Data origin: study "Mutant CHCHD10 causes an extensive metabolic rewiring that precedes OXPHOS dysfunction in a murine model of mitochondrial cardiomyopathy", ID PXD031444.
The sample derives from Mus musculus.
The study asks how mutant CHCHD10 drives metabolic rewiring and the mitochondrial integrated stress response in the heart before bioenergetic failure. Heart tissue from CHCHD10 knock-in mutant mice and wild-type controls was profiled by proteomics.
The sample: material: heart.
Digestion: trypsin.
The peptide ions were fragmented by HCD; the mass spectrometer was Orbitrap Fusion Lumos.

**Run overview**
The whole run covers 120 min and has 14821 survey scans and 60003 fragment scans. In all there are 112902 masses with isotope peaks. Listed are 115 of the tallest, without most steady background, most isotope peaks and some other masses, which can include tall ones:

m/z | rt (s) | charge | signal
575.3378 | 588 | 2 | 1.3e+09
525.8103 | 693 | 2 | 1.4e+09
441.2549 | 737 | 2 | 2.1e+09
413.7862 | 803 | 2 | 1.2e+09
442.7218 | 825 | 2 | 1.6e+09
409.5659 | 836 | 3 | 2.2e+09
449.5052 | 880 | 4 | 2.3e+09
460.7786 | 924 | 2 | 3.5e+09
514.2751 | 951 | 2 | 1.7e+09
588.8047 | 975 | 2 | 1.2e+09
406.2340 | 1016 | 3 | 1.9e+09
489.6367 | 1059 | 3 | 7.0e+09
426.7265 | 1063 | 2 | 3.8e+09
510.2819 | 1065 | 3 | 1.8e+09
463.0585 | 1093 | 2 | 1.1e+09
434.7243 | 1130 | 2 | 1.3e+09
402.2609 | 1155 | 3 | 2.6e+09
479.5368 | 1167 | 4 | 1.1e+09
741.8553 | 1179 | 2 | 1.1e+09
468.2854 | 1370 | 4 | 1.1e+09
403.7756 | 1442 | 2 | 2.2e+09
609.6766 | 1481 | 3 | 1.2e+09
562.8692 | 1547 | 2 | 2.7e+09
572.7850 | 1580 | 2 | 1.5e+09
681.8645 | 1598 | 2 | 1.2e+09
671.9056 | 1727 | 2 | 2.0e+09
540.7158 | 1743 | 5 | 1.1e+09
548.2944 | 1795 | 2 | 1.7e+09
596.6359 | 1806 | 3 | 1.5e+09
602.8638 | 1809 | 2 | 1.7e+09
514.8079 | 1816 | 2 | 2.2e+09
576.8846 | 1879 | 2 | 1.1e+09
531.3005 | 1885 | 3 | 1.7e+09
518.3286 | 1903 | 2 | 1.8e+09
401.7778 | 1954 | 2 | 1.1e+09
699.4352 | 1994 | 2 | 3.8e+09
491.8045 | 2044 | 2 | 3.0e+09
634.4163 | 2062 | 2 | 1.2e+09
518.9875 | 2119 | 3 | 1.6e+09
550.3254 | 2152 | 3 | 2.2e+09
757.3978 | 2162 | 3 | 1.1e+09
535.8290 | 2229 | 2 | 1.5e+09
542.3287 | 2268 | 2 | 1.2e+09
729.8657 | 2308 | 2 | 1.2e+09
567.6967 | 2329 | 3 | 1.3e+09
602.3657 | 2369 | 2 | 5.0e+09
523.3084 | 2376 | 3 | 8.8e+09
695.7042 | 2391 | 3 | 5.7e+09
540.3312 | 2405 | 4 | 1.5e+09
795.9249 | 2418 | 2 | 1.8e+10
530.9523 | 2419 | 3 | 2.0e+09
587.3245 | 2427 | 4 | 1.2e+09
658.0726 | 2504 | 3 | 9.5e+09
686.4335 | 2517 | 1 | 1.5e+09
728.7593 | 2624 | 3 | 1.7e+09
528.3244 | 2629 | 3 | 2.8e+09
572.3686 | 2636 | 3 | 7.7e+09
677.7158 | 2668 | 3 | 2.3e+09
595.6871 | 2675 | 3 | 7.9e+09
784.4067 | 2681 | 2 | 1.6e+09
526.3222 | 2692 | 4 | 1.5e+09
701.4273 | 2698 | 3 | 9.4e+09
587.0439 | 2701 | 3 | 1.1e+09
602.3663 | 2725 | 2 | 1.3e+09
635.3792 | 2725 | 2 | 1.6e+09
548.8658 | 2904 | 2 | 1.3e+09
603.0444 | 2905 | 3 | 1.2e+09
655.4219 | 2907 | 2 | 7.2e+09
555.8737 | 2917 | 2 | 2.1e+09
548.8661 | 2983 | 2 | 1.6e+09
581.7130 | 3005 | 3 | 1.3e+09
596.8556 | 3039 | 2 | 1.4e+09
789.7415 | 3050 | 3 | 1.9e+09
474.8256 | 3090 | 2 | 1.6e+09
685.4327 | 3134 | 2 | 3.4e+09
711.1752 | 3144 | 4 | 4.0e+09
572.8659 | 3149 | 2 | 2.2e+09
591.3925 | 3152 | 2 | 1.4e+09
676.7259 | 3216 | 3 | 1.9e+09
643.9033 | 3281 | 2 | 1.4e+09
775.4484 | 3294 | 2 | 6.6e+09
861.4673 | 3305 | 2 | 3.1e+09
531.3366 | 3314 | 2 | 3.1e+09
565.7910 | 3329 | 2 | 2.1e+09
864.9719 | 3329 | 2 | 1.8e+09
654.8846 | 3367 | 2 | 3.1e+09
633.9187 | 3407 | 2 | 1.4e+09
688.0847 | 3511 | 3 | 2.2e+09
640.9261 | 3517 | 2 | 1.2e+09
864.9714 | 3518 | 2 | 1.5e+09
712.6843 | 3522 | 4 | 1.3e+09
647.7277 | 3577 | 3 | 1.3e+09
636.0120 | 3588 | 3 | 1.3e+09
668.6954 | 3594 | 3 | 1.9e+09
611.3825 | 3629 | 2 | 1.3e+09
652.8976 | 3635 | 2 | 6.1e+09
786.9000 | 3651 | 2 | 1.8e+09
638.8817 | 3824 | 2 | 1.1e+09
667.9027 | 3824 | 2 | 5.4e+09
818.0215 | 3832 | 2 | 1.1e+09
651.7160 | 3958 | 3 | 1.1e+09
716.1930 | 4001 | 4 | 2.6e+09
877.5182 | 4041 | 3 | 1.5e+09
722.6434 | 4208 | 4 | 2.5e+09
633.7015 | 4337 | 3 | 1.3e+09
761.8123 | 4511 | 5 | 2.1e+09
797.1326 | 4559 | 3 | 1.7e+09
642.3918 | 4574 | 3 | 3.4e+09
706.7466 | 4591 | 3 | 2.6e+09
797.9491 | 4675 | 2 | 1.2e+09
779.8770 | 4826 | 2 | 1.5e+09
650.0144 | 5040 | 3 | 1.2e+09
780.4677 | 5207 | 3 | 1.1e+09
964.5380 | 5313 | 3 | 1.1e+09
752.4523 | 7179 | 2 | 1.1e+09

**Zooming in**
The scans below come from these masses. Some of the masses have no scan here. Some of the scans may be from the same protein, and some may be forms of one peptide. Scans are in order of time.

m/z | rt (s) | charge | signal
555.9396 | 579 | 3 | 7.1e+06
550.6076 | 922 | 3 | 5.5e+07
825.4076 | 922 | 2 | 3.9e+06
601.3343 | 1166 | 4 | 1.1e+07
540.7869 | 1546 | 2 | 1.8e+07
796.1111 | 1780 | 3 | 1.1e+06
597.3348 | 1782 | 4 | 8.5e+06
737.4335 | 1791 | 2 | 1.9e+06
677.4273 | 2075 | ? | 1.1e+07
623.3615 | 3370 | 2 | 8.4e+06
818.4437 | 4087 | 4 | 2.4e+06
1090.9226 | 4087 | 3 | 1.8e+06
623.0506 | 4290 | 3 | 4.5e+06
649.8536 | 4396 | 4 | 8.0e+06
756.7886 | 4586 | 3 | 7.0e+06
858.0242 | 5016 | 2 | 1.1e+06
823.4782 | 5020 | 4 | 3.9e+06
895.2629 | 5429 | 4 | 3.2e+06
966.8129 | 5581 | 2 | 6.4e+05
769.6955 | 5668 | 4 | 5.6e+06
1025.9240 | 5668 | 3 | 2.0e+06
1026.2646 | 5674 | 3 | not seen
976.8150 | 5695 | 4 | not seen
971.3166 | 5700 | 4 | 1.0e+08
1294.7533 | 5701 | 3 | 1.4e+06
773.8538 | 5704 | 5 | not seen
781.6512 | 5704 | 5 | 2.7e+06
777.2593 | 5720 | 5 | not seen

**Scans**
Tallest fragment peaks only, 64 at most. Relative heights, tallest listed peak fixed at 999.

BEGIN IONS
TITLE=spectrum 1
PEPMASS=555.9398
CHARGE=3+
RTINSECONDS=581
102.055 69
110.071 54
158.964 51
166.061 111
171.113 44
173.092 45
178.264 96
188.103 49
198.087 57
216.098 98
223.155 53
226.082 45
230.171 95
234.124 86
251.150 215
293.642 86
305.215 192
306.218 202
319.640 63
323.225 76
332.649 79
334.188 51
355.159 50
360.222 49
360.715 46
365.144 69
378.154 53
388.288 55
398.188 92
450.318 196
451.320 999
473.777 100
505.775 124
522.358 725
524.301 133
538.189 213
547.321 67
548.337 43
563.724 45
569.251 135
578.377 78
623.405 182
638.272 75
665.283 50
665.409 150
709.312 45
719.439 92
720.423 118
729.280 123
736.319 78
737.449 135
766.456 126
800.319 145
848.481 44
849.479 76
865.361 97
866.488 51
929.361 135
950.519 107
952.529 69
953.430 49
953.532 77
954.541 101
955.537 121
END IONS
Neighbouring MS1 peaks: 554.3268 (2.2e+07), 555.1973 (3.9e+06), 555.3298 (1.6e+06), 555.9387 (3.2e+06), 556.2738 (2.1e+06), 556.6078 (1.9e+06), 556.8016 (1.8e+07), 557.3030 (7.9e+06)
Annotated peaks:
  451.32 y1 +K[+304.2071]
  522.36 y2 +A
  623.41 y3 +T
  737.45 y4 +N
  866.49 y5 +E
  251.15 b2 +IH
  398.19 b3 +M[+15.9949]
  569.25 b5 +GN
  729.28 b6 +C[+57.0215]
  365.14 b6^2+
  800.32 b7 +A
  929.36 b8 +E
  719.44 y4-H2O
  720.42 y4-NH3
  360.22 y4-H2O^2+
  360.72 y4-NH3^2+
  848.48 y5-H2O
  334.19 b3-CH4SO
  665.28 b6-CH4SO
  736.32 b7-CH4SO
  865.36 b8-CH4SO
  563.72 b10-H2O^2+
  223.16 a2
  173.09 internal TA
  188.10 internal NT-CO
  198.09 internal NT-H2O
  216.10 internal NT
  102.06 imm. E
  110.07 imm. H
  305.22 intact tag
Putative IDs:
* IHM[+15.9949]GNC[+57.0215]AENTAK[+304.2071] (confidence 99%)
Source protein: Acetyl-CoA acetyltransferase, mitochondrial (Acat1, Q8QZT1)

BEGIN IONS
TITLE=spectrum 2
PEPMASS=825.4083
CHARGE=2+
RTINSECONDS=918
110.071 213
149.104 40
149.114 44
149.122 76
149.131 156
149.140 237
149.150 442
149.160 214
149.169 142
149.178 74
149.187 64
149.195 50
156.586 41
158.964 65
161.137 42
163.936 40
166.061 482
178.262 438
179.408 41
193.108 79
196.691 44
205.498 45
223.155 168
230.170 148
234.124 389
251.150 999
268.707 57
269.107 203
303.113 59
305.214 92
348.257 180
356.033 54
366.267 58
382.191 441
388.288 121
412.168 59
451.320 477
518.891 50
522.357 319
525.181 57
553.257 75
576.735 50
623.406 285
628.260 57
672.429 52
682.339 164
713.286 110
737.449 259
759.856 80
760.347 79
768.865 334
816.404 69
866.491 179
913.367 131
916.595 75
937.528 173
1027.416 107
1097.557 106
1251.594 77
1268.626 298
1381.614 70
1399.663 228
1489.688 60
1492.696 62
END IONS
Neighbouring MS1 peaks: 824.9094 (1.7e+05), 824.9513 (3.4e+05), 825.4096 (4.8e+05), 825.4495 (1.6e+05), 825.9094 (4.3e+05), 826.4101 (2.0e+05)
Relative to scan 1, the neutral mass is about 16.00 Da lighter. Shared peaks include scan 1's b2, y1, y2, y3, y4 and y5. Shifted by that mass: that scan's b3 to 382.19, b5 to 553.26, b6 to 713.29, b8 to 913.37.
Annotated peaks:
  451.32 y1 +K[+304.2071]
  522.36 y2 +A
  623.41 y3 +T
  737.45 y4 +N
  866.49 y5 +E
  937.53 y6 +A
  1097.56 y7 +C[+57.0215]
  1268.63 y9 +GN
  1399.66 y10 +M
  768.87 y11^2+ +H
  251.15 b2 +IH
  382.19 b3 +M
  553.26 b5 +GN
  713.29 b6 +C[+57.0215]
  913.37 b8 +AE
  1027.42 b9 +N
  1251.59 y9-NH3
  759.86 y11-H2O^2+
  760.35 y11-NH3^2+
  223.16 a2
  816.40 parent-H2O^2+
  269.11 internal HM
  303.11 internal MGN
  110.07 imm. H
  305.21 intact tag
Putative IDs:
* IHMGNC[+57.0215]AENTAK[+304.2071] (confidence 99%)
Source protein: Acetyl-CoA acetyltransferase, mitochondrial (Acat1, Q8QZT1)

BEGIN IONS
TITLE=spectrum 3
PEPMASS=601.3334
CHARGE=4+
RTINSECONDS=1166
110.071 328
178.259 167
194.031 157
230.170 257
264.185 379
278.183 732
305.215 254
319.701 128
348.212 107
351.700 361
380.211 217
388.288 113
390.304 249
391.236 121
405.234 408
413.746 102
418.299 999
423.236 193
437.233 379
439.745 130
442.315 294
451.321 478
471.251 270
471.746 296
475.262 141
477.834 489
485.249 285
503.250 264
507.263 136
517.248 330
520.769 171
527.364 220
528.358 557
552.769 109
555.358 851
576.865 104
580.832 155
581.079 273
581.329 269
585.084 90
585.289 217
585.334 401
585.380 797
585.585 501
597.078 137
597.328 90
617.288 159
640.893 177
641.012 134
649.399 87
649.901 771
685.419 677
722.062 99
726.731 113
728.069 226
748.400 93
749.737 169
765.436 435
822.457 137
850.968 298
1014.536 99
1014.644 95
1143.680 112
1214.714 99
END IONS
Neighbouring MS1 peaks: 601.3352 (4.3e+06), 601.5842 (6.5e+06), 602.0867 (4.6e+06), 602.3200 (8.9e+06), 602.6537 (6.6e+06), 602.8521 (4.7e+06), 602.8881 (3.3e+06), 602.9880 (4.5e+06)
Annotated peaks:
  451.32 y1 +K[+304.2071]
  442.32 y2^2+ +K[+304.2071]
  477.83 y3^2+ +A
  528.36 y4^2+ +T
  585.38 y5^2+ +N
  649.90 y6^2+ +E
  685.42 y7^2+ +A
  765.44 y8^2+ +C[+57.0215]
  822.46 y9^2+ +N
  850.97 y10^2+ +G
  418.30 b1 +[+304.2071]-I
  555.36 b2 +H
  278.18 b2^2+
  351.70 b3^2+ +M[+15.9949]
  380.21 b4^2+ +G
  437.23 b5^2+ +N
  517.25 b6^2+ +C[+57.0215]
  552.77 b7^2+ +A
  617.29 b8^2+ +E
  576.87 y5-NH3^2+
  640.89 y6-H2O^2+
  390.30 a1
  527.36 a2
  585.33 parent-CH4SO^4+
  597.08 parent-NH3^4+
  110.07 imm. H
  305.22 intact tag
  585.59 parent-CH4SO^4+ M+1
  597.33 parent-NH3^4+ M+1
Putative IDs:
* [+304.2071]-IHM[+15.9949]GNC[+57.0215]AENTAK[+304.2071]K[+304.2071] (confidence 99%)
Source protein: Acetyl-CoA acetyltransferase, mitochondrial (Acat1, Q8QZT1)

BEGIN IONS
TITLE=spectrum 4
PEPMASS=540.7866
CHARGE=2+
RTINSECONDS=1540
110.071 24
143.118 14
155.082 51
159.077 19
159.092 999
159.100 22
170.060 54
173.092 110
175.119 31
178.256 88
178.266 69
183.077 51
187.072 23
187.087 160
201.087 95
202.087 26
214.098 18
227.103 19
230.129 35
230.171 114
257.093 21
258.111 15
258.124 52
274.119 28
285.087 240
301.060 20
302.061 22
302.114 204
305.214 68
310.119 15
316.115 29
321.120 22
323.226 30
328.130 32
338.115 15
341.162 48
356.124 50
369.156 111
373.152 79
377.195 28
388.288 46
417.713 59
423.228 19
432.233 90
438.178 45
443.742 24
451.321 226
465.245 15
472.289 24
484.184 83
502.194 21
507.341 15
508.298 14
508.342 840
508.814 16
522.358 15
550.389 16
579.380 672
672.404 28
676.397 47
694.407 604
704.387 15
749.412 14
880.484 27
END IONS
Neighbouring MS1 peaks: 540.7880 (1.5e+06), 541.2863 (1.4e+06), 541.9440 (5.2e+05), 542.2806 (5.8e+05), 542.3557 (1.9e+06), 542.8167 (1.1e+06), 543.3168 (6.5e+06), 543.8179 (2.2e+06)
Annotated peaks:
  451.32 y1 +K[+304.2071]
  508.34 y2 +G
  579.38 y3 +A
  694.41 y4 +D
  880.48 y5 +W
  201.09 b2 +EA
  502.19 b4 +WD
  676.40 y4-H2O
  432.23 y5-NH3^2+
  183.08 b2-H2O
  369.16 b3-H2O
  484.18 b4-H2O
  173.09 a2
  159.08 internal DA-CO
  187.07 internal DA
  230.13 internal AW-CO
  258.12 internal AW
  274.12 internal WD-CO
  302.11 internal WD
  373.15 internal AWD
  159.09 imm. W
  305.21 intact tag
Putative IDs:
* EAWDAGK[+304.2071] (confidence 98%)
Source protein: Acetyl-CoA acetyltransferase, mitochondrial (Acat1, Q8QZT1)

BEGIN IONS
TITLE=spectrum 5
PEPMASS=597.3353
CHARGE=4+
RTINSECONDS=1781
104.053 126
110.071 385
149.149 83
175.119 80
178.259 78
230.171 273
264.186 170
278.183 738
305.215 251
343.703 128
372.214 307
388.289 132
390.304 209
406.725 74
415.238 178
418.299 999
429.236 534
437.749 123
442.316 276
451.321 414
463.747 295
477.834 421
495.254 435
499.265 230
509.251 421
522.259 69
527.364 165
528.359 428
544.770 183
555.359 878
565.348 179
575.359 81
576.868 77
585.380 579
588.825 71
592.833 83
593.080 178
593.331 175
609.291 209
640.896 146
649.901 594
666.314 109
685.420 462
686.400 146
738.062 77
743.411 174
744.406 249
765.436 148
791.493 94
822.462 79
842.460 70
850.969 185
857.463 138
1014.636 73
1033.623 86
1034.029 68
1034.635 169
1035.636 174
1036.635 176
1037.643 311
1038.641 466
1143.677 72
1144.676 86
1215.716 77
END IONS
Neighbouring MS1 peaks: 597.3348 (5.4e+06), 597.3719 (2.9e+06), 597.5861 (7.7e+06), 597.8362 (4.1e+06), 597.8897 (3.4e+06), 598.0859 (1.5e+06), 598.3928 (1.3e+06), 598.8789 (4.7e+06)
Against scan 3, the neutral mass is about 15.99 Da lighter. The peaks in common include scan 3's y3^2+, y4^2+, y5^2+, y6^2+, y7^2+, y8^2+, y9^2+ and y10^2+. Shifted by that mass, divided by the ion's charge: scan 3's b3^2+ to 343.70, b4^2+ to 372.21, b5^2+ to 429.24, b6^2+ to 509.25, b7^2+ to 544.77.
Annotated peaks:
  451.32 y1 +K[+304.2071]
  442.32 y2^2+ +K[+304.2071]
  477.83 y3^2+ +A
  528.36 y4^2+ +T
  585.38 y5^2+ +N
  649.90 y6^2+ +E
  685.42 y7^2+ +A
  765.44 y8^2+ +C[+57.0215]
  822.46 y9^2+ +N
  850.97 y10^2+ +G
  418.30 b1 +[+304.2071]-I
  555.36 b2 +H
  278.18 b2^2+
  686.40 b3 +M
  343.70 b3^2+
  372.21 b4^2+ +G
  857.46 b5 +N
  429.24 b5^2+
  509.25 b6^2+ +C[+57.0215]
  544.77 b7^2+ +A
  609.29 b8^2+ +E
  666.31 b9^2+ +N
  576.87 y5-NH3^2+
  640.90 y6-H2O^2+
  842.46 y10-NH3^2+
  390.30 a1
  527.36 a2
  592.83 parent-H2O^4+
  593.08 parent-NH3^4+
  104.05 imm. M
  110.07 imm. H
  305.22 intact tag
  593.33 parent-NH3^4+ M+1
Putative IDs:
* [+304.2071]-IHMGNC[+57.0215]AENTAK[+304.2071]K[+304.2071] (confidence 99%)
Source protein: Acetyl-CoA acetyltransferase, mitochondrial (Acat1, Q8QZT1)

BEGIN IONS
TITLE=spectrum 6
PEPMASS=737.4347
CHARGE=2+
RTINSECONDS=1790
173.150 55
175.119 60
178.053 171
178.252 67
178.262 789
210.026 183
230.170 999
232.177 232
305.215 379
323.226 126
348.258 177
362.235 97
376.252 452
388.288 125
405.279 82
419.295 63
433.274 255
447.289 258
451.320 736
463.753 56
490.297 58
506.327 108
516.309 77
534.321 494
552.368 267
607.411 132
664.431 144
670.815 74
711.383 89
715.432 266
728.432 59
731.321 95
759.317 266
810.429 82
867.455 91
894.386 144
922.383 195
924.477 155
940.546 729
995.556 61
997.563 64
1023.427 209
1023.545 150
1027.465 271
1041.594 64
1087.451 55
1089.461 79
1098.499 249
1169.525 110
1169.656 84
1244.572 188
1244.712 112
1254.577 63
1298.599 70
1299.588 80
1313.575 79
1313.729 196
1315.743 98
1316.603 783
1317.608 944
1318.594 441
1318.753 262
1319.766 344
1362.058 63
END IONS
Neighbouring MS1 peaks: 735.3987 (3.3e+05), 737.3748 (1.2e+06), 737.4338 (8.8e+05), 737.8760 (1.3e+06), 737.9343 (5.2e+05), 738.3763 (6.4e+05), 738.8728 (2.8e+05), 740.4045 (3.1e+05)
Annotated peaks:
  451.32 y1 +K[+304.2071]
  607.41 y3 +GV
  664.43 y4 +G
  940.55 y6 +P[+15.9949]Y
  1041.59 y7 +T
  362.24 b1 +[+304.2071]-G
  433.27 b2 +A
  534.32 b3 +T
  810.43 b5 +P[+15.9949]Y
  867.46 b6 +G
  924.48 b7 +G
  1023.55 b8 +V
  516.31 b3-H2O
  405.28 a2
  506.33 a3
  995.56 a8
  728.43 parent-H2O^2+
  305.22 intact tag
Putative IDs:
* [+304.2071]-GATP[+15.9949]YGGVK[+304.2071] (confidence 75%)
Source protein: Acetyl-CoA acetyltransferase, mitochondrial (Acat1, Q8QZT1), if the peptide is right

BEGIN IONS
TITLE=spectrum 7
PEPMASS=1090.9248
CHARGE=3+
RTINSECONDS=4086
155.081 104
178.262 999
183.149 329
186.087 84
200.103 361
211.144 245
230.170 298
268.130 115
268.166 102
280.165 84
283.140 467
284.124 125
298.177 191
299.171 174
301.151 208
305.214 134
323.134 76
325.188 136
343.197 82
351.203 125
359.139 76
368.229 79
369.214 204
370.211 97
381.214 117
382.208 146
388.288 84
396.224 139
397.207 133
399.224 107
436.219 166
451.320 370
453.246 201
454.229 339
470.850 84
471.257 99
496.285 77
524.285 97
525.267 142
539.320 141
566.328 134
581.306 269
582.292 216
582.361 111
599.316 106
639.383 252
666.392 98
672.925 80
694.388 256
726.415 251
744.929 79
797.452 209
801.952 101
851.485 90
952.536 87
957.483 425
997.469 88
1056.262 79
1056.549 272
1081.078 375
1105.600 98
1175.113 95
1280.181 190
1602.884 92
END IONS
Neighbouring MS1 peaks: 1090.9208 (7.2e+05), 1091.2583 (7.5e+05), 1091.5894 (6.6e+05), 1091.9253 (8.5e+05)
Annotated peaks:
  451.32 y1 +K[+304.2071]
  582.36 y2 +M
  639.38 y3 +G
  726.42 y4 +S
  797.45 y5 +A
  957.48 y6 +C[+57.0215]
  1056.55 y7 +V
  744.93 y8^2+ +K[+304.2071]
  1602.88 y9 +N
  801.95 y9^2+
  851.49 y10^2+ +V
  952.54 y12^2+ +TT
  1081.08 y14^2+ +PC[+57.0215]
  1175.11 y16^2+ +ST
  1280.18 y18^2+ +PI
  200.10 b2 +QA
  301.15 b3 +T
  471.26 b5 +LG
  599.32 b7 +AG
  283.14 b3-H2O
  284.12 b3-NH3
  396.22 b4-H2O
  397.21 b4-NH3
  453.25 b5-H2O
  454.23 b5-NH3
  524.29 b6-H2O
  525.27 b6-NH3
  581.31 b7-H2O
  582.29 b7-NH3
  694.39 b8-H2O
  183.15 internal LP-CO
  186.09 internal GAG
  211.14 internal LP
  268.17 internal GLP
  280.17 internal PIS-H2O
  298.18 internal PIS
  299.17 internal LGAG
  343.20 internal ATLG
  359.14 internal TPC[+57.0215]
  399.22 internal PIST
  305.21 intact tag
Putative IDs:
* QATLGAGLPISTPC[+57.0215]TTVNK[+304.2071]VC[+57.0215]ASGMK[+304.2071] (confidence 99%)
Source protein: Acetyl-CoA acetyltransferase, mitochondrial (Acat1, Q8QZT1)

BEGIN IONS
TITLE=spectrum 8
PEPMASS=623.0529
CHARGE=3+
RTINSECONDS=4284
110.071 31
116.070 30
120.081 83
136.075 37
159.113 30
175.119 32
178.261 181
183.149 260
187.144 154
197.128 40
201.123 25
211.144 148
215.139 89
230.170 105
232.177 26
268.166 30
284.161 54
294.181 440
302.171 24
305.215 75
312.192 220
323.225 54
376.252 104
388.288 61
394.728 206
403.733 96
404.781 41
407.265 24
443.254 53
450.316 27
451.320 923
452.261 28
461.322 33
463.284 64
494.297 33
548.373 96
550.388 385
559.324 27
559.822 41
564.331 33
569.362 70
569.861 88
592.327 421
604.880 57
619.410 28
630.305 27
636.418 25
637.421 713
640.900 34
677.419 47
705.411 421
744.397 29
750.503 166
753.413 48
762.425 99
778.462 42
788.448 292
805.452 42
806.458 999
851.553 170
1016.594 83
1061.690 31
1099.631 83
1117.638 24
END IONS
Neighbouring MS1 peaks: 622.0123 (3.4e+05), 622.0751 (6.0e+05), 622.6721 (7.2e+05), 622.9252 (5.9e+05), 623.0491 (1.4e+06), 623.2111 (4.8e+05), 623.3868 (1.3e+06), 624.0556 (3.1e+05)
Annotated peaks:
  451.32 y1 +K[+304.2071]
  550.39 y2 +V
  637.42 y3 +S
  750.50 y4 +I
  851.55 y5 +T
  1061.69 y7 +PI
  376.25 b1 +[+304.2071]-A
  463.28 b2 +S
  592.33 b3 +E
  705.41 b4 +I
  806.46 b5 +T
  1016.59 b7 +PI
  1117.64 b8 +T
  619.41 y3-H2O
  788.45 b5-H2O
  1099.63 b8-H2O
  564.33 a3
  677.42 a4
  778.46 a5
  183.15 internal PI-CO
  187.14 internal IT-CO
  197.13 internal IT-H2O
  201.12 internal IS
  211.14 internal PI
  215.14 internal IT
  284.16 internal TIS-H2O
  294.18 internal ITP-H2O
  302.17 internal TIS
  312.19 internal ITP
  305.22 intact tag
Putative IDs:
* [+304.2071]-ASEITPITISVK[+304.2071] (confidence 99%)
Source protein: Acetyl-CoA acetyltransferase, mitochondrial (Acat1, Q8QZT1)

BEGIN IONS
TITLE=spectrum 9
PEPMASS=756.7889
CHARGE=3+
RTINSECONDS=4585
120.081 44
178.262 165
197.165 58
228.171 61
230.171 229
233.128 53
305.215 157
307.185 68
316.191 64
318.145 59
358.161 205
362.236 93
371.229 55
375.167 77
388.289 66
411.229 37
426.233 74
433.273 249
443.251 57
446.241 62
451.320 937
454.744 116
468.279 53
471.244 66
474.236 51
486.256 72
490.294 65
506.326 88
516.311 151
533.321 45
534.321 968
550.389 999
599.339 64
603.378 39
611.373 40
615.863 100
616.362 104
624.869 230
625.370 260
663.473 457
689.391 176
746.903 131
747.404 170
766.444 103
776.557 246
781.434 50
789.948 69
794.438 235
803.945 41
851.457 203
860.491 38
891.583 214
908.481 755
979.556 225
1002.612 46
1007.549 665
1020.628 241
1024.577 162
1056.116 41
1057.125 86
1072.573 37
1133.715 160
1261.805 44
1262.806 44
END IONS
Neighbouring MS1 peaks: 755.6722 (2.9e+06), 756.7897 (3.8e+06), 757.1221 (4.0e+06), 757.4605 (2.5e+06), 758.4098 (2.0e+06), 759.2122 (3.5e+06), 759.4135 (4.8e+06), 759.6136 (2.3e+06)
Annotated peaks:
  451.32 y1 +K[+304.2071]
  550.39 y2 +V
  663.47 y3 +I
  776.56 y4 +L
  891.58 y5 +D
  1020.63 y6 +E
  1133.72 y7 +L
  624.87 b10^2+
  689.39 b11^2+ +E
  746.90 b12^2+ +D
  1002.61 y6-H2O
  615.86 b10-H2O^2+
  794.44 b13-H2O^2+
  318.15 internal PYG
  358.16 internal LED
  375.17 internal PYGG
  471.24 internal LEDL
  474.24 internal PYGGV
  305.22 intact tag
  616.36 b10-H2O^2+ M+1
  625.37 b10^2+ M+1
  747.40 b12^2+ M+1
Putative IDs:
* GATPYGGVK[+304.2071]LEDLIVK[+304.2071] (confidence 90%)
Source protein: Acetyl-CoA acetyltransferase, mitochondrial (Acat1, Q8QZT1)

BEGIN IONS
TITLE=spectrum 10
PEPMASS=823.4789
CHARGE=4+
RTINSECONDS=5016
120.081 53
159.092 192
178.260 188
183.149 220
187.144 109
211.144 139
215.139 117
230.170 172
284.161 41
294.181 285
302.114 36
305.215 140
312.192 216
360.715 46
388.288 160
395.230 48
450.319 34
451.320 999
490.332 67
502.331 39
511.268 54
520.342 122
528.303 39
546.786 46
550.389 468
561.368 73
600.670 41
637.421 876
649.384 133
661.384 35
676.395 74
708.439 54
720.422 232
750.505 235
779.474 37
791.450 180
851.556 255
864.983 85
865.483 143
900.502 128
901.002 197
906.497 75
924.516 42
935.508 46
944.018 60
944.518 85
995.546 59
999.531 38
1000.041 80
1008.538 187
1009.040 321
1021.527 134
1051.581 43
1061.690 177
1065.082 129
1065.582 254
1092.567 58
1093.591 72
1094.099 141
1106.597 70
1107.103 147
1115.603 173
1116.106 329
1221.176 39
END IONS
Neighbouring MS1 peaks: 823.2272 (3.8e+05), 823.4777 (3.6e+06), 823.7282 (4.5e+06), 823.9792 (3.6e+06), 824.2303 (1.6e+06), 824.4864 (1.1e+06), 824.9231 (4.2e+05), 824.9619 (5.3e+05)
Against scan 8, the neutral mass is about 1423.75 Da heavier. The peaks in common include that scan's y1, y2, y3, y4, y5 and y7.
Annotated peaks:
  451.32 y1 +K[+304.2071]
  550.39 y2 +V
  637.42 y3 +S
  750.51 y4 +I
  851.56 y5 +T
  1061.69 y7 +PI
  661.38 y19^4+
  924.52 y20^3+ +E
  520.34 b2 +SK[+304.2071]
  649.38 b3 +E
  720.42 b4 +A
  360.72 b4^2+
  906.50 b5 +W
  1021.53 b6 +D
  511.27 b6^2+
  1092.57 b7 +A
  546.79 b7^2+
  791.45 b9^2+ +GK[+304.2071]
  864.98 b10^2+ +F
  900.50 b11^2+ +A
  600.67 b11^3+
  944.02 b12^2+ +S
  1008.54 b13^2+ +E
  1065.08 b14^2+ +I
  1115.60 b15^2+ +T
  502.33 b2-H2O
  935.51 b12-NH3^2+
  999.53 b13-H2O^2+
  1106.60 b15-H2O^2+
  183.15 internal PI-CO
  187.14 internal IT-CO
  211.14 internal PI
  215.14 internal IT
  294.18 internal ITP-H2O
  302.11 internal WD
  312.19 internal ITP
  490.33 internal GK[+304.2071]
  561.37 internal AGK[+304.2071]
  676.40 internal DAGK[+304.2071]
  708.44 internal AGK[+304.2071]F
  120.08 imm. F
  159.09 imm. W
  305.22 intact tag
  865.48 b10^2+ M+1
  901.00 b11^2+ M+1
  944.52 b12^2+ M+1
  1000.04 b13-H2O^2+ M+1
  1009.04 b13^2+ M+1
  1065.58 b14^2+ M+1
  1107.10 b15-H2O^2+ M+1
  1116.11 b15^2+ M+1
Putative IDs:
* SK[+304.2071]EAWDAGK[+304.2071]FASEITPITISVK[+304.2071] (confidence 99%)
Source protein: Acetyl-CoA acetyltransferase, mitochondrial (Acat1, Q8QZT1)

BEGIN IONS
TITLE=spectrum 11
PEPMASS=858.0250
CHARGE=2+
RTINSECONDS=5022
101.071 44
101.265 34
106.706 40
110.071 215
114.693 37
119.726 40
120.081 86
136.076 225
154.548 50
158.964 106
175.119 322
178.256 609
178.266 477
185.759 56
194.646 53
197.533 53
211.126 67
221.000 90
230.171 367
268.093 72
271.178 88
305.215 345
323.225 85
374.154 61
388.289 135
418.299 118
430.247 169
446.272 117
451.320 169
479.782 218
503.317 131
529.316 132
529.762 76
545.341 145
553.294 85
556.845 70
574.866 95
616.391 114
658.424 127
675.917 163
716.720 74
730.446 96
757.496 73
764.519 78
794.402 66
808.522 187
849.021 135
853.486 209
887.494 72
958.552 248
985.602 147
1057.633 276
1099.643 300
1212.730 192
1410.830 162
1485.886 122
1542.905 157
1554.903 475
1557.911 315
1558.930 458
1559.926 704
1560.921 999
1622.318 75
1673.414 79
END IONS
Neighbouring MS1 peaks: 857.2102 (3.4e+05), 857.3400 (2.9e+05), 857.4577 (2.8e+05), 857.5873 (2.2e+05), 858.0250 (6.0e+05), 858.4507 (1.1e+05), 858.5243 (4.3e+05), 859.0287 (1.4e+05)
Annotated peaks:
  175.12 y1 +R
  446.27 y4 +SAI
  545.34 y5 +V
  658.42 y6 +I
  757.50 y7 +V
  985.60 y9 +EV
  1099.64 y10 +N
  1212.73 y11 +L
  503.32 b2 +[+304.2071]-PT
  616.39 b3 +L
  730.45 b4 +N
  958.55 b6 +EV
  1057.63 b7 +V
  271.18 y2-NH3
  1410.83 b11-NH3
  849.02 parent-H2O^2+
  305.22 intact tag
Putative IDs:
* [+304.2071]-PTLNEVVIVSAIR (confidence 99%)
Source protein: Acetyl-CoA acetyltransferase, mitochondrial (Acat1, Q8QZT1)

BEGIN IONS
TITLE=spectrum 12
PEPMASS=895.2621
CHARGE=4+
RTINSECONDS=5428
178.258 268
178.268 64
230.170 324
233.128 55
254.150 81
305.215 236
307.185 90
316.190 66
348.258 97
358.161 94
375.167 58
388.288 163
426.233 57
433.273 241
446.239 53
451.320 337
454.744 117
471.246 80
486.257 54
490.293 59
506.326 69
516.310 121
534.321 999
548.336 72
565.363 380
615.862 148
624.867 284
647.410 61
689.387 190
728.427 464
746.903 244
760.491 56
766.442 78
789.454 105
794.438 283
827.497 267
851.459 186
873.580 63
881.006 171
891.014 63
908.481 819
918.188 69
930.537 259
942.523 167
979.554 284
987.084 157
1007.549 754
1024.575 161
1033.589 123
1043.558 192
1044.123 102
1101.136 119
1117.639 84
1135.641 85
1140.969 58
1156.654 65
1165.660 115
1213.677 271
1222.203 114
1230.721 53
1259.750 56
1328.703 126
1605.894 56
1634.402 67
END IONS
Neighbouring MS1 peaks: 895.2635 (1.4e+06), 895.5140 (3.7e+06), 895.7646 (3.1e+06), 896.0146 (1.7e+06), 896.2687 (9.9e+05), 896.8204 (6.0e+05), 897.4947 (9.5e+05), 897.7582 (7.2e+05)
Compared with scan 9, the neutral mass is about 1309.67 Da heavier. The peaks in common include scan 9's b10^2+, b11^2+, b12^2+ and y1.
Annotated peaks:
  451.32 y1 +K[+304.2071]
  565.36 y2 +N
  728.43 y3 +Y
  827.50 y4 +V
  942.52 y5 +D
  1156.65 y7 +LT
  1213.68 y8 +G
  1328.70 y9 +D
  881.01 y10^2+ +K[+304.2071]
  930.54 y11^2+ +V
  987.08 y12^2+ +I
  1101.14 y14^2+ +DL
  1165.66 y15^2+ +E
  1222.20 y16^2+ +L
  1135.64 b9
  624.87 b10^2+ +L
  689.39 b11^2+ +E
  746.90 b12^2+ +D
  1605.89 b13 +L
  548.34 y2-NH3
  1117.64 b9-H2O
  1230.72 b10-H2O
  615.86 b10-H2O^2+
  794.44 b13-H2O^2+
  891.01 parent-NH3^4+
  358.16 internal LED
  375.17 internal PYGG
  471.25 internal LEDL
  647.41 internal VK[+304.2071]D
  760.49 internal IVK[+304.2071]D
  305.22 intact tag
Putative IDs:
* GATPYGGVK[+304.2071]LEDLIVK[+304.2071]DGLTDVYNK[+304.2071] (confidence 99%)
Source protein: Acetyl-CoA acetyltransferase, mitochondrial (Acat1, Q8QZT1)

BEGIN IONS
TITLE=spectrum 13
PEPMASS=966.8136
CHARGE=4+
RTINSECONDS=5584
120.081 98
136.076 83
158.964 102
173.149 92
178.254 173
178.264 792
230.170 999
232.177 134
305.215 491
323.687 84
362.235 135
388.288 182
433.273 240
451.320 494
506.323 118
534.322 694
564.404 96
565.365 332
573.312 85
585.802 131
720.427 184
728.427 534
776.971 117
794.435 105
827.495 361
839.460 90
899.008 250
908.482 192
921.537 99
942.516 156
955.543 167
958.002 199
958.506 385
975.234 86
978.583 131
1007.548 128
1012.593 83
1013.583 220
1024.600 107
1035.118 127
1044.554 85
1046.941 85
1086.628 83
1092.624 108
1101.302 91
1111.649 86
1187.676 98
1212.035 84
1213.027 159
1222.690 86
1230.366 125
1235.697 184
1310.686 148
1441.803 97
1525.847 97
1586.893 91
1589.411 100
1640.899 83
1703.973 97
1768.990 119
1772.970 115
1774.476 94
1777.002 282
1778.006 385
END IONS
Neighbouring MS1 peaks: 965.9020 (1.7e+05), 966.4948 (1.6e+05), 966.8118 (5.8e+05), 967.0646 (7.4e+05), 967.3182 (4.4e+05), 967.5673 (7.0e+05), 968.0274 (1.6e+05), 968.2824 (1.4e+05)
Against scan 12, this peptide measures about 286.21 Da heavier. Recurring here: that scan's y1, y2, y3, y4 and y5.
Annotated peaks:
  451.32 y1 +K[+304.2071]
  565.37 y2 +N
  728.43 y3 +Y
  827.50 y4 +V
  942.52 y5 +D
  1310.69 y9
  921.54 y11^2+ +VK[+304.2071]
  362.24 b1 +[+304.2071]-G
  433.27 b2 +A
  534.32 b3 +T
  794.44 b5 +PY
  908.48 b7 +GG
  1007.55 b8 +V
  720.43 b9^2+ +K[+304.2071]
  776.97 b10^2+ +L
  899.01 b12^2+ +ED
  955.54 b13^2+ +L
  506.32 a3
  136.08 imm. Y
  305.22 intact tag
Putative IDs:
* [+304.2071]-GATPYGGVK[+304.2071]LEDLIVK[+304.2071]D[-18.0106]GLTDVYNK[+304.2071] (confidence 50%)
* [+304.2071]-GATPYGGVK[+304.2071]LEDLIVK[+304.2071]DGLT[-18.0106]DVYNK[+304.2071] (confidence 35%)
The peaks do not settle the modification site.
Source protein: Acetyl-CoA acetyltransferase, mitochondrial (Acat1, Q8QZT1)

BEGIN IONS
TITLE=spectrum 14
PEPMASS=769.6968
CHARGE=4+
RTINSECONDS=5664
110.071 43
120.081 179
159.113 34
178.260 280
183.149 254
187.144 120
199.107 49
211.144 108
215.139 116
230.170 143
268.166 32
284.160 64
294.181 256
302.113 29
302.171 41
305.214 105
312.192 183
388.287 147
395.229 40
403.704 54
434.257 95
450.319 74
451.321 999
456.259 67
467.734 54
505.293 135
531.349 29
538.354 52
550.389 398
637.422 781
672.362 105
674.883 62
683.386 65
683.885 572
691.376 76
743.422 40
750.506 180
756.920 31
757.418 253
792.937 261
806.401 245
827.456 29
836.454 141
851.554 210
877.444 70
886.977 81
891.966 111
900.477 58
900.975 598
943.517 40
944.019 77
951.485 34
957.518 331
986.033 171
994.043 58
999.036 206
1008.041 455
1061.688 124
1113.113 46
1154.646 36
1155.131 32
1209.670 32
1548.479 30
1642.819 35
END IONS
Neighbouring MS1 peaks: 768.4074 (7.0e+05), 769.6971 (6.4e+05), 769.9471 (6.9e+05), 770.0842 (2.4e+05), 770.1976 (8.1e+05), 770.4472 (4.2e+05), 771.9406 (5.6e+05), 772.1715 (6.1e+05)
Compared with scan 10, the neutral mass is about 215.13 Da lighter. The peaks in common include that scan's y1, y2, y3, y4, y5 and y7. Moved by the same mass: that scan's b3 to 434.26 (b1 here), b4 to 505.29 (b2 here), b5 to 691.38 (b3 here), b6 to 806.40 (b4 here), b7 to 877.44 (b5 here).
Annotated peaks:
  451.32 y1 +K[+304.2071]
  550.39 y2 +V
  637.42 y3 +S
  750.51 y4 +I
  851.55 y5 +T
  1061.69 y7 +PI
  531.35 y7^2+
  434.26 b1 +[+304.2071]-E
  505.29 b2 +A
  691.38 b3 +W
  806.40 b4 +D
  877.44 b5 +A
  683.89 b7^2+ +GK[+304.2071]
  757.42 b8^2+ +F
  792.94 b9^2+ +A
  836.45 b10^2+ +S
  900.98 b11^2+ +E
  957.52 b12^2+ +I
  1008.04 b13^2+ +T
  1113.11 b15^2+ +PI
  674.88 b7-H2O^2+
  827.46 b10-H2O^2+
  891.97 b11-H2O^2+
  999.04 b13-H2O^2+
  1155.13 b16-NH3^2+
  183.15 internal PI-CO
  187.14 internal IT-CO
  199.11 internal TP
  211.14 internal PI
  215.14 internal IT
  284.16 internal TIS-H2O
  294.18 internal ITP-H2O
  302.11 internal WD
  302.17 internal TIS
  312.19 internal ITP
  120.08 imm. F
  305.21 intact tag
Putative IDs:
* [+304.2071]-EAWDAGK[+304.2071]FASEITPITISVK[+304.2071] (confidence 99%)
Source protein: Acetyl-CoA acetyltransferase, mitochondrial (Acat1, Q8QZT1)

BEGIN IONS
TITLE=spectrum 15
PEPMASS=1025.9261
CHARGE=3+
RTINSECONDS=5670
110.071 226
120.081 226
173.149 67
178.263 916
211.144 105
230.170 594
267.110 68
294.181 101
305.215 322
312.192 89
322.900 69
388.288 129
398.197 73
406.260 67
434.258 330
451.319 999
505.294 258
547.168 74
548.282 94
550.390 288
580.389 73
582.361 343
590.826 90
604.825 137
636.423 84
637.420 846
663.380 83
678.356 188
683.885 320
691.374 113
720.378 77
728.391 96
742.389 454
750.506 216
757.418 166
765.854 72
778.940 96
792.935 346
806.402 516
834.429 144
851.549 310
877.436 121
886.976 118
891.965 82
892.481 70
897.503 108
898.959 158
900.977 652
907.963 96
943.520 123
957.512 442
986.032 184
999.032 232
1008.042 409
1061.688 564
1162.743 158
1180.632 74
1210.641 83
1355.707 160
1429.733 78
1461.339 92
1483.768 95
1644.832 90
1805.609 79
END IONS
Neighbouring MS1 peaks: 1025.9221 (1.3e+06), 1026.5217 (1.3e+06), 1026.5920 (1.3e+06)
The same neutral mass as scan 14, at another charge and at about the same time. The peaks in common include that scan's b12^2+, b13^2+, y1, y2, y3, y4, y5 and y7.
Annotated peaks:
  451.32 y1 +K[+304.2071]
  550.39 y2 +V
  637.42 y3 +S
  750.51 y4 +I
  851.55 y5 +T
  1061.69 y7 +PI
  1162.74 y8 +T
  434.26 b1 +[+304.2071]-E
  505.29 b2 +A
  691.37 b3 +W
  806.40 b4 +D
  877.44 b5 +A
  683.89 b7^2+ +GK[+304.2071]
  757.42 b8^2+ +F
  792.94 b9^2+ +A
  900.98 b11^2+ +SE
  957.51 b12^2+ +I
  1008.04 b13^2+ +T
  891.97 b11-H2O^2+
  999.03 b13-H2O^2+
  406.26 a1
  663.38 a3
  211.14 internal PI
  294.18 internal ITP-H2O
  312.19 internal ITP
  120.08 imm. F
  305.22 intact tag
Putative IDs:
* [+304.2071]-EAWDAGK[+304.2071]FASEITPITISVK[+304.2071] (confidence 99%)
Source protein: Acetyl-CoA acetyltransferase, mitochondrial (Acat1, Q8QZT1)

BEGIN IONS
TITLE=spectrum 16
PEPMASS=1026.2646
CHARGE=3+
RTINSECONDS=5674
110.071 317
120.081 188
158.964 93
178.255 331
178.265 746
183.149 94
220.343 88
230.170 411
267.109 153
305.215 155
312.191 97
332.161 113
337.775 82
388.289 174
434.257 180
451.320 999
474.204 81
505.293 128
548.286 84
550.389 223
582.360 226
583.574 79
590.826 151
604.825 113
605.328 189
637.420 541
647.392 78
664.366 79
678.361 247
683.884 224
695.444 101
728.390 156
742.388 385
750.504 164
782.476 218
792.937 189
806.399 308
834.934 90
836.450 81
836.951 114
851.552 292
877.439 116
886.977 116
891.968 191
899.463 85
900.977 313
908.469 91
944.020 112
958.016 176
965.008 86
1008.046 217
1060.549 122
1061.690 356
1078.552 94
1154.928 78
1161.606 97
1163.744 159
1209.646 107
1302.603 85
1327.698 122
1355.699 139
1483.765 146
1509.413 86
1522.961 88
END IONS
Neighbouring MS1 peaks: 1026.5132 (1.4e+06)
Annotated peaks:
  451.32 y1 +K[+304.2071]
  550.39 y2 +V
  637.42 y3 +S
  750.50 y4 +I
  851.55 y5 +T
  1061.69 y7 +PI
  434.26 b1 +[+304.2071]-E
  505.29 b2 +A
  806.40 b4 +WD
  877.44 b5 +A
  683.88 b7^2+ +GK[+304.2071]
  792.94 b9^2+ +FA
  836.45 b10^2+ +S
  900.98 b11^2+ +E
  1008.05 b13^2+ +IT
  891.97 b11-H2O^2+
  312.19 internal ITP
  120.08 imm. F
  305.22 intact tag
  836.95 b10^2+ M+1
Putative IDs:
* [+304.2071]-EAWDAGK[+304.2071]FASEITPITISVK[+304.2071] at M+1 (confidence 99%)
Source protein: Acetyl-CoA acetyltransferase, mitochondrial (Acat1, Q8QZT1)

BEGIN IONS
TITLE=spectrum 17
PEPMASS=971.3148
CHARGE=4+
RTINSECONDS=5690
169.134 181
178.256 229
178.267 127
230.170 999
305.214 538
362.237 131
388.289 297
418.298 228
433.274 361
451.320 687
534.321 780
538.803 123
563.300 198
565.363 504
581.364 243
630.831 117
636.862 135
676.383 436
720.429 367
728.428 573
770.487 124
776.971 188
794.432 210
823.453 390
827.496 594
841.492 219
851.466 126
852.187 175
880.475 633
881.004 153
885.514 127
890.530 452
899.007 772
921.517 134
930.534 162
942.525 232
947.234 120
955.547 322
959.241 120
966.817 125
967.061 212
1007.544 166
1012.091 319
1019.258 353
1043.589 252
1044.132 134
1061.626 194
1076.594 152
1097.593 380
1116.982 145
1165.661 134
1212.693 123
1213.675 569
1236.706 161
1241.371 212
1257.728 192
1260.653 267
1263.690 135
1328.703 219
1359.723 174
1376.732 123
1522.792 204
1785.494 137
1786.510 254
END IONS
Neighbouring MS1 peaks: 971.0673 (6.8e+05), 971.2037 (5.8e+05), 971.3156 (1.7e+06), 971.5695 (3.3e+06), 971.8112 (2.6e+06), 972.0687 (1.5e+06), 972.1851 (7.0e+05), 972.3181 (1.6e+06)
Relative to scan 12, the neutral mass is about 304.21 Da heavier. Shared peaks include that scan's y3, y4, y5, y8, y9, y10^2+, y11^2+ and y15^2+. Shifted by that mass, divided by the ion's charge: scan 12's b10^2+ to 776.97, b11^2+ to 841.49, b12^2+ to 899.01.
Annotated peaks:
  451.32 y1 +K[+304.2071]
  565.36 y2 +N
  728.43 y3 +Y
  827.50 y4 +V
  942.53 y5 +D
  1213.68 y8 +GLT
  1328.70 y9 +D
  881.00 y10^2+ +K[+304.2071]
  930.53 y11^2+ +V
  1165.66 y15^2+
  959.24 y17^3+ +K[+304.2071]L
  1116.98 y22^3+
  362.24 b1 +[+304.2071]-G
  433.27 b2 +A
  534.32 b3 +T
  794.43 b5 +PY
  851.47 b6 +G
  1007.54 b8 +GV
  720.43 b9^2+ +K[+304.2071]
  776.97 b10^2+ +L
  841.49 b11^2+ +E
  899.01 b12^2+ +D
  955.55 b13^2+ +L
  1012.09 b14^2+ +I
  1061.63 b15^2+ +V
  852.19 b16^3+ +K[+304.2071]
  890.53 b17^3+ +D
  947.23 b19^3+ +GL
  1019.26 b21^3+ +TD
  966.82 parent-H2O^4+
  967.06 parent-NH3^4+
  305.21 intact tag
Putative IDs:
* [+304.2071]-GATPYGGVK[+304.2071]LEDLIVK[+304.2071]DGLTDVYNK[+304.2071] (confidence 99%)
Source protein: Acetyl-CoA acetyltransferase, mitochondrial (Acat1, Q8QZT1)

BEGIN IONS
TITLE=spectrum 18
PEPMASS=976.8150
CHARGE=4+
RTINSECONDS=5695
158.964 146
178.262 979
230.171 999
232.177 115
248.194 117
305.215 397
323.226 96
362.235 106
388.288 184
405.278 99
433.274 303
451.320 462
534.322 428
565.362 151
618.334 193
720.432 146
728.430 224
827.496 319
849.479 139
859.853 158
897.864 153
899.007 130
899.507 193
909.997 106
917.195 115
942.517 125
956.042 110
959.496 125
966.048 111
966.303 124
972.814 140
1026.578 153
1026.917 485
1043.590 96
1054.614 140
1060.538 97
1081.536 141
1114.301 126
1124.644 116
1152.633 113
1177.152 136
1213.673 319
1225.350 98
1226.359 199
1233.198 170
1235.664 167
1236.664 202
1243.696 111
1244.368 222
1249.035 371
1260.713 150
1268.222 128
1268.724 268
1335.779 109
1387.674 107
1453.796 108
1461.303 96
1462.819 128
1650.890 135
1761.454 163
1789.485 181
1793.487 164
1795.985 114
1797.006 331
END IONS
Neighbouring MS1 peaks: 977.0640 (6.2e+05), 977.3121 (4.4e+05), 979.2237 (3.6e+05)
Compared with scan 17, the neutral mass is about 22.00 Da heavier. The peaks in common include scan 17's b9^2+, b12^2+, y1, y2, y3, y4, y5 and y8. Shifted by that mass, divided by the ion's charge: that scan's b17^3+ to 897.86, b21^3+ to 1026.58.
Annotated peaks:
  451.32 y1 +K[+304.2071]
  565.36 y2 +N
  728.43 y3 +Y
  827.50 y4 +V
  942.52 y5 +D
  1213.67 y8 +GLT
  1054.61 y13^2+
  1233.20 y16^2+ +LED
  362.24 b1 +[+304.2071]-G
  433.27 b2 +A
  534.32 b3 +T
  720.43 b9^2+
  1797.01 b12 +LED
  899.01 b12^2+
  897.86 b17^3+
  1026.58 b21^3+
  405.28 a2
  305.22 intact tag
  899.51 b12^2+ M+1
  1026.92 b21^3+ M+1
Putative IDs:
* [+304.2071]-GATPYGGVK[+304.2071]LEDLIVK[+304.2071]DGLTDVYNK[+304.2071] and a sodium ion in place of a proton (+21.982 Da), position not fixed by the fragments (confidence 90%)
Source protein: Acetyl-CoA acetyltransferase, mitochondrial (Acat1, Q8QZT1)

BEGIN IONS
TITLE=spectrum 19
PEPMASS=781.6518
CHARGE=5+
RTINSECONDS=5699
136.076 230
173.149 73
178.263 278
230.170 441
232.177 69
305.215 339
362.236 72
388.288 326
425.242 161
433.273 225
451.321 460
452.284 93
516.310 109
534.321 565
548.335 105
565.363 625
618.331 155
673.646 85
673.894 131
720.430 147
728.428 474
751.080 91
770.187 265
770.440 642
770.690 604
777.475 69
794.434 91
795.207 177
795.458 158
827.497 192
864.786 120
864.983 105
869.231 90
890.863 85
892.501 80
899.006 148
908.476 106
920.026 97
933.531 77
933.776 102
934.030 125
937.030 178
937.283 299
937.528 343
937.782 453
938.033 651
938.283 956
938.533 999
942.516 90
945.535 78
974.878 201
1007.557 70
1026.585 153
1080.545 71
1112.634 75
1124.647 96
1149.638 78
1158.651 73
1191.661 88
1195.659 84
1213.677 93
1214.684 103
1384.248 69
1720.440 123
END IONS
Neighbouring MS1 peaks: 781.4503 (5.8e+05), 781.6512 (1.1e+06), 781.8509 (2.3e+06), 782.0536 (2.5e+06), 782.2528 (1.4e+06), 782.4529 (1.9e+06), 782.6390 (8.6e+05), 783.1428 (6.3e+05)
The same neutral mass as scan 18, at another charge and at about the same time. The peaks in common include scan 18's b12^2+, b21^3+, y1, y2, y3, y4, y5 and y8.
Annotated peaks:
  451.32 y1 +K[+304.2071]
  565.36 y2 +N
  728.43 y3 +Y
  827.50 y4 +V
  942.52 y5 +D
  1213.68 y8 +GLT
  362.24 b1 +[+304.2071]-G
  433.27 b2 +A
  534.32 b3 +T
  794.43 b5 +PY
  908.48 b7 +GG
  1007.56 b8 +V
  720.43 b9^2+ +K[+304.2071]
  899.01 b12^2+ +LED
  1026.59 b21^3+
  548.34 y2-NH3
  1195.66 y8-H2O
  516.31 b3-H2O
  136.08 imm. Y
  305.22 intact tag
  1214.68 y8 M+1
Putative IDs:
* [+304.2071]-GATPYGGVK[+304.2071]LEDLIVK[+304.2071]DGLTDVYNK[+304.2071] with a sodium ion in place of a proton (+21.982 Da) (unlocalised) (confidence 90%)
Source protein: Acetyl-CoA acetyltransferase, mitochondrial (Acat1, Q8QZT1)

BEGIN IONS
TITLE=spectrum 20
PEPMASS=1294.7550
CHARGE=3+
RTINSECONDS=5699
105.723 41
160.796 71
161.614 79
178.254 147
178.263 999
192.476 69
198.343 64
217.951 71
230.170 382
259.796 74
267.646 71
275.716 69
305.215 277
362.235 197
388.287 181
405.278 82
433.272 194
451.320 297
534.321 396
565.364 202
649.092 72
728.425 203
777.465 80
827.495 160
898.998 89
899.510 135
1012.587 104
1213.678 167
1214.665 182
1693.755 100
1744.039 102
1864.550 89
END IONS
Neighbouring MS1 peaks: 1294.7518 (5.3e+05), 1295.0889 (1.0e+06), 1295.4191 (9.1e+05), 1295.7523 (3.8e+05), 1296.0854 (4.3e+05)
Same neutral mass as scan 17, at another charge and at about the same time. Recurring here: that scan's b2, b3, b12^2+, y1, y2, y3, y4 and y8.
Annotated peaks:
  451.32 y1 +K[+304.2071]
  565.36 y2 +N
  728.43 y3 +Y
  827.50 y4 +V
  1213.68 y8
  362.24 b1 +[+304.2071]-G
  433.27 b2 +A
  534.32 b3 +T
  899.00 b12^2+
  405.28 a2
  305.22 intact tag
Putative IDs:
* [+304.2071]-GATPYGGVK[+304.2071]LEDLIVK[+304.2071]DGLTDVYNK[+304.2071] (confidence 90%)
Source protein: Acetyl-CoA acetyltransferase, mitochondrial (Acat1, Q8QZT1)

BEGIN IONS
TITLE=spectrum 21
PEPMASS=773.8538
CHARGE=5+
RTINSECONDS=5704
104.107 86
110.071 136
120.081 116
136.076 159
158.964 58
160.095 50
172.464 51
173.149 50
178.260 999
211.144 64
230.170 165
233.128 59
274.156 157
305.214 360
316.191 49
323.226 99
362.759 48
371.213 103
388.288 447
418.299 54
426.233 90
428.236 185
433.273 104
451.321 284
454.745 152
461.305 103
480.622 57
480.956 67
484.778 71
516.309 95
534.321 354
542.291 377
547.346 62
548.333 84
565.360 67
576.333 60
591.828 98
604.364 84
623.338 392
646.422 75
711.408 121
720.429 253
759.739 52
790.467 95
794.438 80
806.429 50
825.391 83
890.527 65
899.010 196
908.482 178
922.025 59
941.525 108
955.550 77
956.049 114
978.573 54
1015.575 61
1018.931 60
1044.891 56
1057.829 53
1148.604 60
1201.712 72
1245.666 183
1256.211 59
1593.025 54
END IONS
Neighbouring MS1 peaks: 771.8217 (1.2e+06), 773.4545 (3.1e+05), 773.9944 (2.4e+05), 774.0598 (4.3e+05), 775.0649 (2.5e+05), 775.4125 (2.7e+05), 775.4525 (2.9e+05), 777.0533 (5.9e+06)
Annotated peaks:
  451.32 y1 +K[+304.2071]
  548.33 y2 +N[-17.0265]
  711.41 y3 +Y
  922.03 y11^2+
  978.57 y12^2+ +I
  433.27 b2 +[+304.2071]-GA
  534.32 b3 +T
  794.44 b5 +PY
  908.48 b7 +GG
  720.43 b9^2+ +VK[+304.2071]
  899.01 b12^2+ +LED
  955.55 b13^2+ +L
  890.53 b17^3+
  516.31 b3-H2O
  646.42 internal GGVK[+304.2071]
  790.47 internal K[+304.2071]LED
  136.08 imm. Y
  305.21 intact tag
  956.05 b13^2+ M+1
Putative IDs:
* [+304.2071]-GATPYGGVK[+304.2071]LEDLIVK[+304.2071]DGLTDVYN[-17.0265]K[+304.2071] (confidence 35%)
Source protein: Acetyl-CoA acetyltransferase, mitochondrial (Acat1, Q8QZT1), if the peptide is right

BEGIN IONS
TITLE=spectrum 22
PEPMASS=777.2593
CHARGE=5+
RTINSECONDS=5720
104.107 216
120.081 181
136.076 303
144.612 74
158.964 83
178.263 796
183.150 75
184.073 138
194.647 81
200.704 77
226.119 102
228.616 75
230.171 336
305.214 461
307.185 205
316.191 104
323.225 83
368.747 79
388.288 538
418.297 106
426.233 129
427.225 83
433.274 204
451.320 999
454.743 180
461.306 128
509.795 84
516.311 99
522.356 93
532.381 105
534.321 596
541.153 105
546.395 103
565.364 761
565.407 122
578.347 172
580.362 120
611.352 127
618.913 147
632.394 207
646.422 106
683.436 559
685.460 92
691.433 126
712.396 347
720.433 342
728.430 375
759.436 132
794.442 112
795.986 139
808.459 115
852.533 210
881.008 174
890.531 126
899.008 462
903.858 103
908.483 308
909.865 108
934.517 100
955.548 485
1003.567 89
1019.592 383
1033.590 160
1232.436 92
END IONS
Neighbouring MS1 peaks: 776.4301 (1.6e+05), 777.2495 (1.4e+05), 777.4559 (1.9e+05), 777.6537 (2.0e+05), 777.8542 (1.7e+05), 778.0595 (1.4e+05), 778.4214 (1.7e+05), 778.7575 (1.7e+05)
The same neutral mass as scan 20, at another charge and at about the same time. Recurring here: scan 20's b2, b3, b12^2+, y1, y2 and y3.
Annotated peaks:
  451.32 y1 +K[+304.2071]
  565.36 y2 +N
  728.43 y3 +Y
  881.01 y10^2+
  433.27 b2 +[+304.2071]-GA
  534.32 b3 +T
  794.44 b5 +PY
  908.48 b7 +GG
  720.43 b9^2+ +VK[+304.2071]
  899.01 b12^2+ +LED
  955.55 b13^2+ +L
  890.53 b17^3+
  516.31 b3-H2O
  646.42 internal GGVK[+304.2071]
  136.08 imm. Y
  305.21 intact tag
Putative IDs:
* [+304.2071]-GATPYGGVK[+304.2071]LEDLIVK[+304.2071]DGLTDVYNK[+304.2071] (confidence 90%)
Source protein: Acetyl-CoA acetyltransferase, mitochondrial (Acat1, Q8QZT1)

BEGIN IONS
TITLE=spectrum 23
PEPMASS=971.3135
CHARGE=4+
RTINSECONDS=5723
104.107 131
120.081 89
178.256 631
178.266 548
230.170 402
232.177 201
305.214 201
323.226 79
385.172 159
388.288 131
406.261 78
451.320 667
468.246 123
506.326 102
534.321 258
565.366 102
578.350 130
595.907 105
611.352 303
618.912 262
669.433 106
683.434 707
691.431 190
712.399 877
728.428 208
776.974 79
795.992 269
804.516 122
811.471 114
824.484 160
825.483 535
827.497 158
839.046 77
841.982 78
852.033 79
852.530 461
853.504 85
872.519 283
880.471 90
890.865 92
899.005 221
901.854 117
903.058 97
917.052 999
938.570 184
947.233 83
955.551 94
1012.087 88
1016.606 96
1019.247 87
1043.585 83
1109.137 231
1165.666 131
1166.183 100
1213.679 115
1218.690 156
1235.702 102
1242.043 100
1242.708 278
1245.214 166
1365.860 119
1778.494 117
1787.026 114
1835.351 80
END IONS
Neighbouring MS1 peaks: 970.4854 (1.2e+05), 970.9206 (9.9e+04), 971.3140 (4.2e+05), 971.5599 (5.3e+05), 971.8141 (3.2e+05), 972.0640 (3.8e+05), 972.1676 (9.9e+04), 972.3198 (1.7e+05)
The same precursor as scan 17. The peaks in common include scan 17's b19^3+, b21^3+, y1, y2, y3, y4, y8 and y15^2+.
Annotated peaks:
  451.32 y1 +K[+304.2071]
  565.37 y2 +N
  728.43 y3 +Y
  827.50 y4 +V
  1043.59 y6 +TD
  1213.68 y8 +GL
  1165.67 y15^2+
  534.32 b3 +[+304.2071]-GAT
  776.97 b10^2+
  899.01 b12^2+ +ED
  955.55 b13^2+ +L
  1012.09 b14^2+ +I
  947.23 b19^3+
  1019.25 b21^3+ +TD
  506.33 a3
  305.21 intact tag
Putative IDs:
* [+304.2071]-GATPYGGVK[+304.2071]LEDLIVK[+304.2071]DGLTDVYNK[+304.2071] (confidence 90%)
Source protein: Acetyl-CoA acetyltransferase, mitochondrial (Acat1, Q8QZT1)

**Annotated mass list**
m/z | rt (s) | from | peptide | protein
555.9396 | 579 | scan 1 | IHM[+15.9949]GNC[+57.0215]AENTAK[+304.2071] | Acat1
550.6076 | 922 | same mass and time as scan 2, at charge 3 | IHMGNC[+57.0215]AENTAK[+304.2071] | Acat1
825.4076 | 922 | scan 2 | IHMGNC[+57.0215]AENTAK[+304.2071] | Acat1
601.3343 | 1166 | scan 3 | [+304.2071]-IHM[+15.9949]GNC[+57.0215]AENTAK[+304.2071]K[+304.2071] | Acat1
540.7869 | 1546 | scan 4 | EAWDAGK[+304.2071] | Acat1
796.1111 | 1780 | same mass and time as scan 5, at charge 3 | [+304.2071]-IHMGNC[+57.0215]AENTAK[+304.2071]K[+304.2071] | Acat1
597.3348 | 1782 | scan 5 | [+304.2071]-IHMGNC[+57.0215]AENTAK[+304.2071]K[+304.2071] | Acat1
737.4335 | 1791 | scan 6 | [+304.2071]-GATP[+15.9949]YGGVK[+304.2071] (uncertain) | Acat1, if the peptide is right
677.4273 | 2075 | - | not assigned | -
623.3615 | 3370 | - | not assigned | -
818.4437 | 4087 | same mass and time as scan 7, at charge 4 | QATLGAGLPISTPC[+57.0215]TTVNK[+304.2071]VC[+57.0215]ASGMK[+304.2071] | Acat1
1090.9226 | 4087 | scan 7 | QATLGAGLPISTPC[+57.0215]TTVNK[+304.2071]VC[+57.0215]ASGMK[+304.2071] | Acat1
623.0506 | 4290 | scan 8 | [+304.2071]-ASEITPITISVK[+304.2071] | Acat1
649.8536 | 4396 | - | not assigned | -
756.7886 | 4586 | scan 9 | GATPYGGVK[+304.2071]LEDLIVK[+304.2071] | Acat1
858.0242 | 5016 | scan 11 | [+304.2071]-PTLNEVVIVSAIR | Acat1
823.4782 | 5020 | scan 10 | SK[+304.2071]EAWDAGK[+304.2071]FASEITPITISVK[+304.2071] | Acat1
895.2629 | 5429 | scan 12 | GATPYGGVK[+304.2071]LEDLIVK[+304.2071]DGLTDVYNK[+304.2071] | Acat1
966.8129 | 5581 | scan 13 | [+304.2071]-GATPYGGVK[+304.2071]LEDLIVK[+304.2071]D[-18.0106]GLTDVYNK[+304.2071] (site uncertain) | Acat1
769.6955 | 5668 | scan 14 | [+304.2071]-EAWDAGK[+304.2071]FASEITPITISVK[+304.2071] | Acat1
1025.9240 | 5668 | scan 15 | [+304.2071]-EAWDAGK[+304.2071]FASEITPITISVK[+304.2071] | Acat1
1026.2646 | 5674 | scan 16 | [+304.2071]-EAWDAGK[+304.2071]FASEITPITISVK[+304.2071] at M+1 | Acat1
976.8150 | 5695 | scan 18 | [+304.2071]-GATPYGGVK[+304.2071]LEDLIVK[+304.2071]DGLTDVYNK[+304.2071] with a sodium ion in place of a proton (+21.982 Da) (unlocalised) | Acat1
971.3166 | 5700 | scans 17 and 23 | [+304.2071]-GATPYGGVK[+304.2071]LEDLIVK[+304.2071]DGLTDVYNK[+304.2071] | Acat1
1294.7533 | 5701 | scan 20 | [+304.2071]-GATPYGGVK[+304.2071]LEDLIVK[+304.2071]DGLTDVYNK[+304.2071] | Acat1
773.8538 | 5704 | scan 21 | [+304.2071]-GATPYGGVK[+304.2071]LEDLIVK[+304.2071]DGLTDVYN[-17.0265]K[+304.2071] (only a guess) | Acat1, if the peptide is right
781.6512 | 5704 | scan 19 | [+304.2071]-GATPYGGVK[+304.2071]LEDLIVK[+304.2071]DGLTDVYNK[+304.2071] with a sodium ion in place of a proton (+21.982 Da) (unlocalised) | Acat1
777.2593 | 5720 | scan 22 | [+304.2071]-GATPYGGVK[+304.2071]LEDLIVK[+304.2071]DGLTDVYNK[+304.2071] | Acat1

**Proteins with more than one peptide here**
- Scans 1, 2, 3, 4, 5, 7, 8, 9, 10, 11, 12, 13, 14, 15, 16, 17, 18, 19, 20, 22 and 23: 10 peptides of Acetyl-CoA acetyltransferase, mitochondrial (Acat1, Q8QZT1). These scans cover residues 34-46, 103-128, 163-200 and 219-240 of its 424 residues. Scans 6 and 21 may belong here too.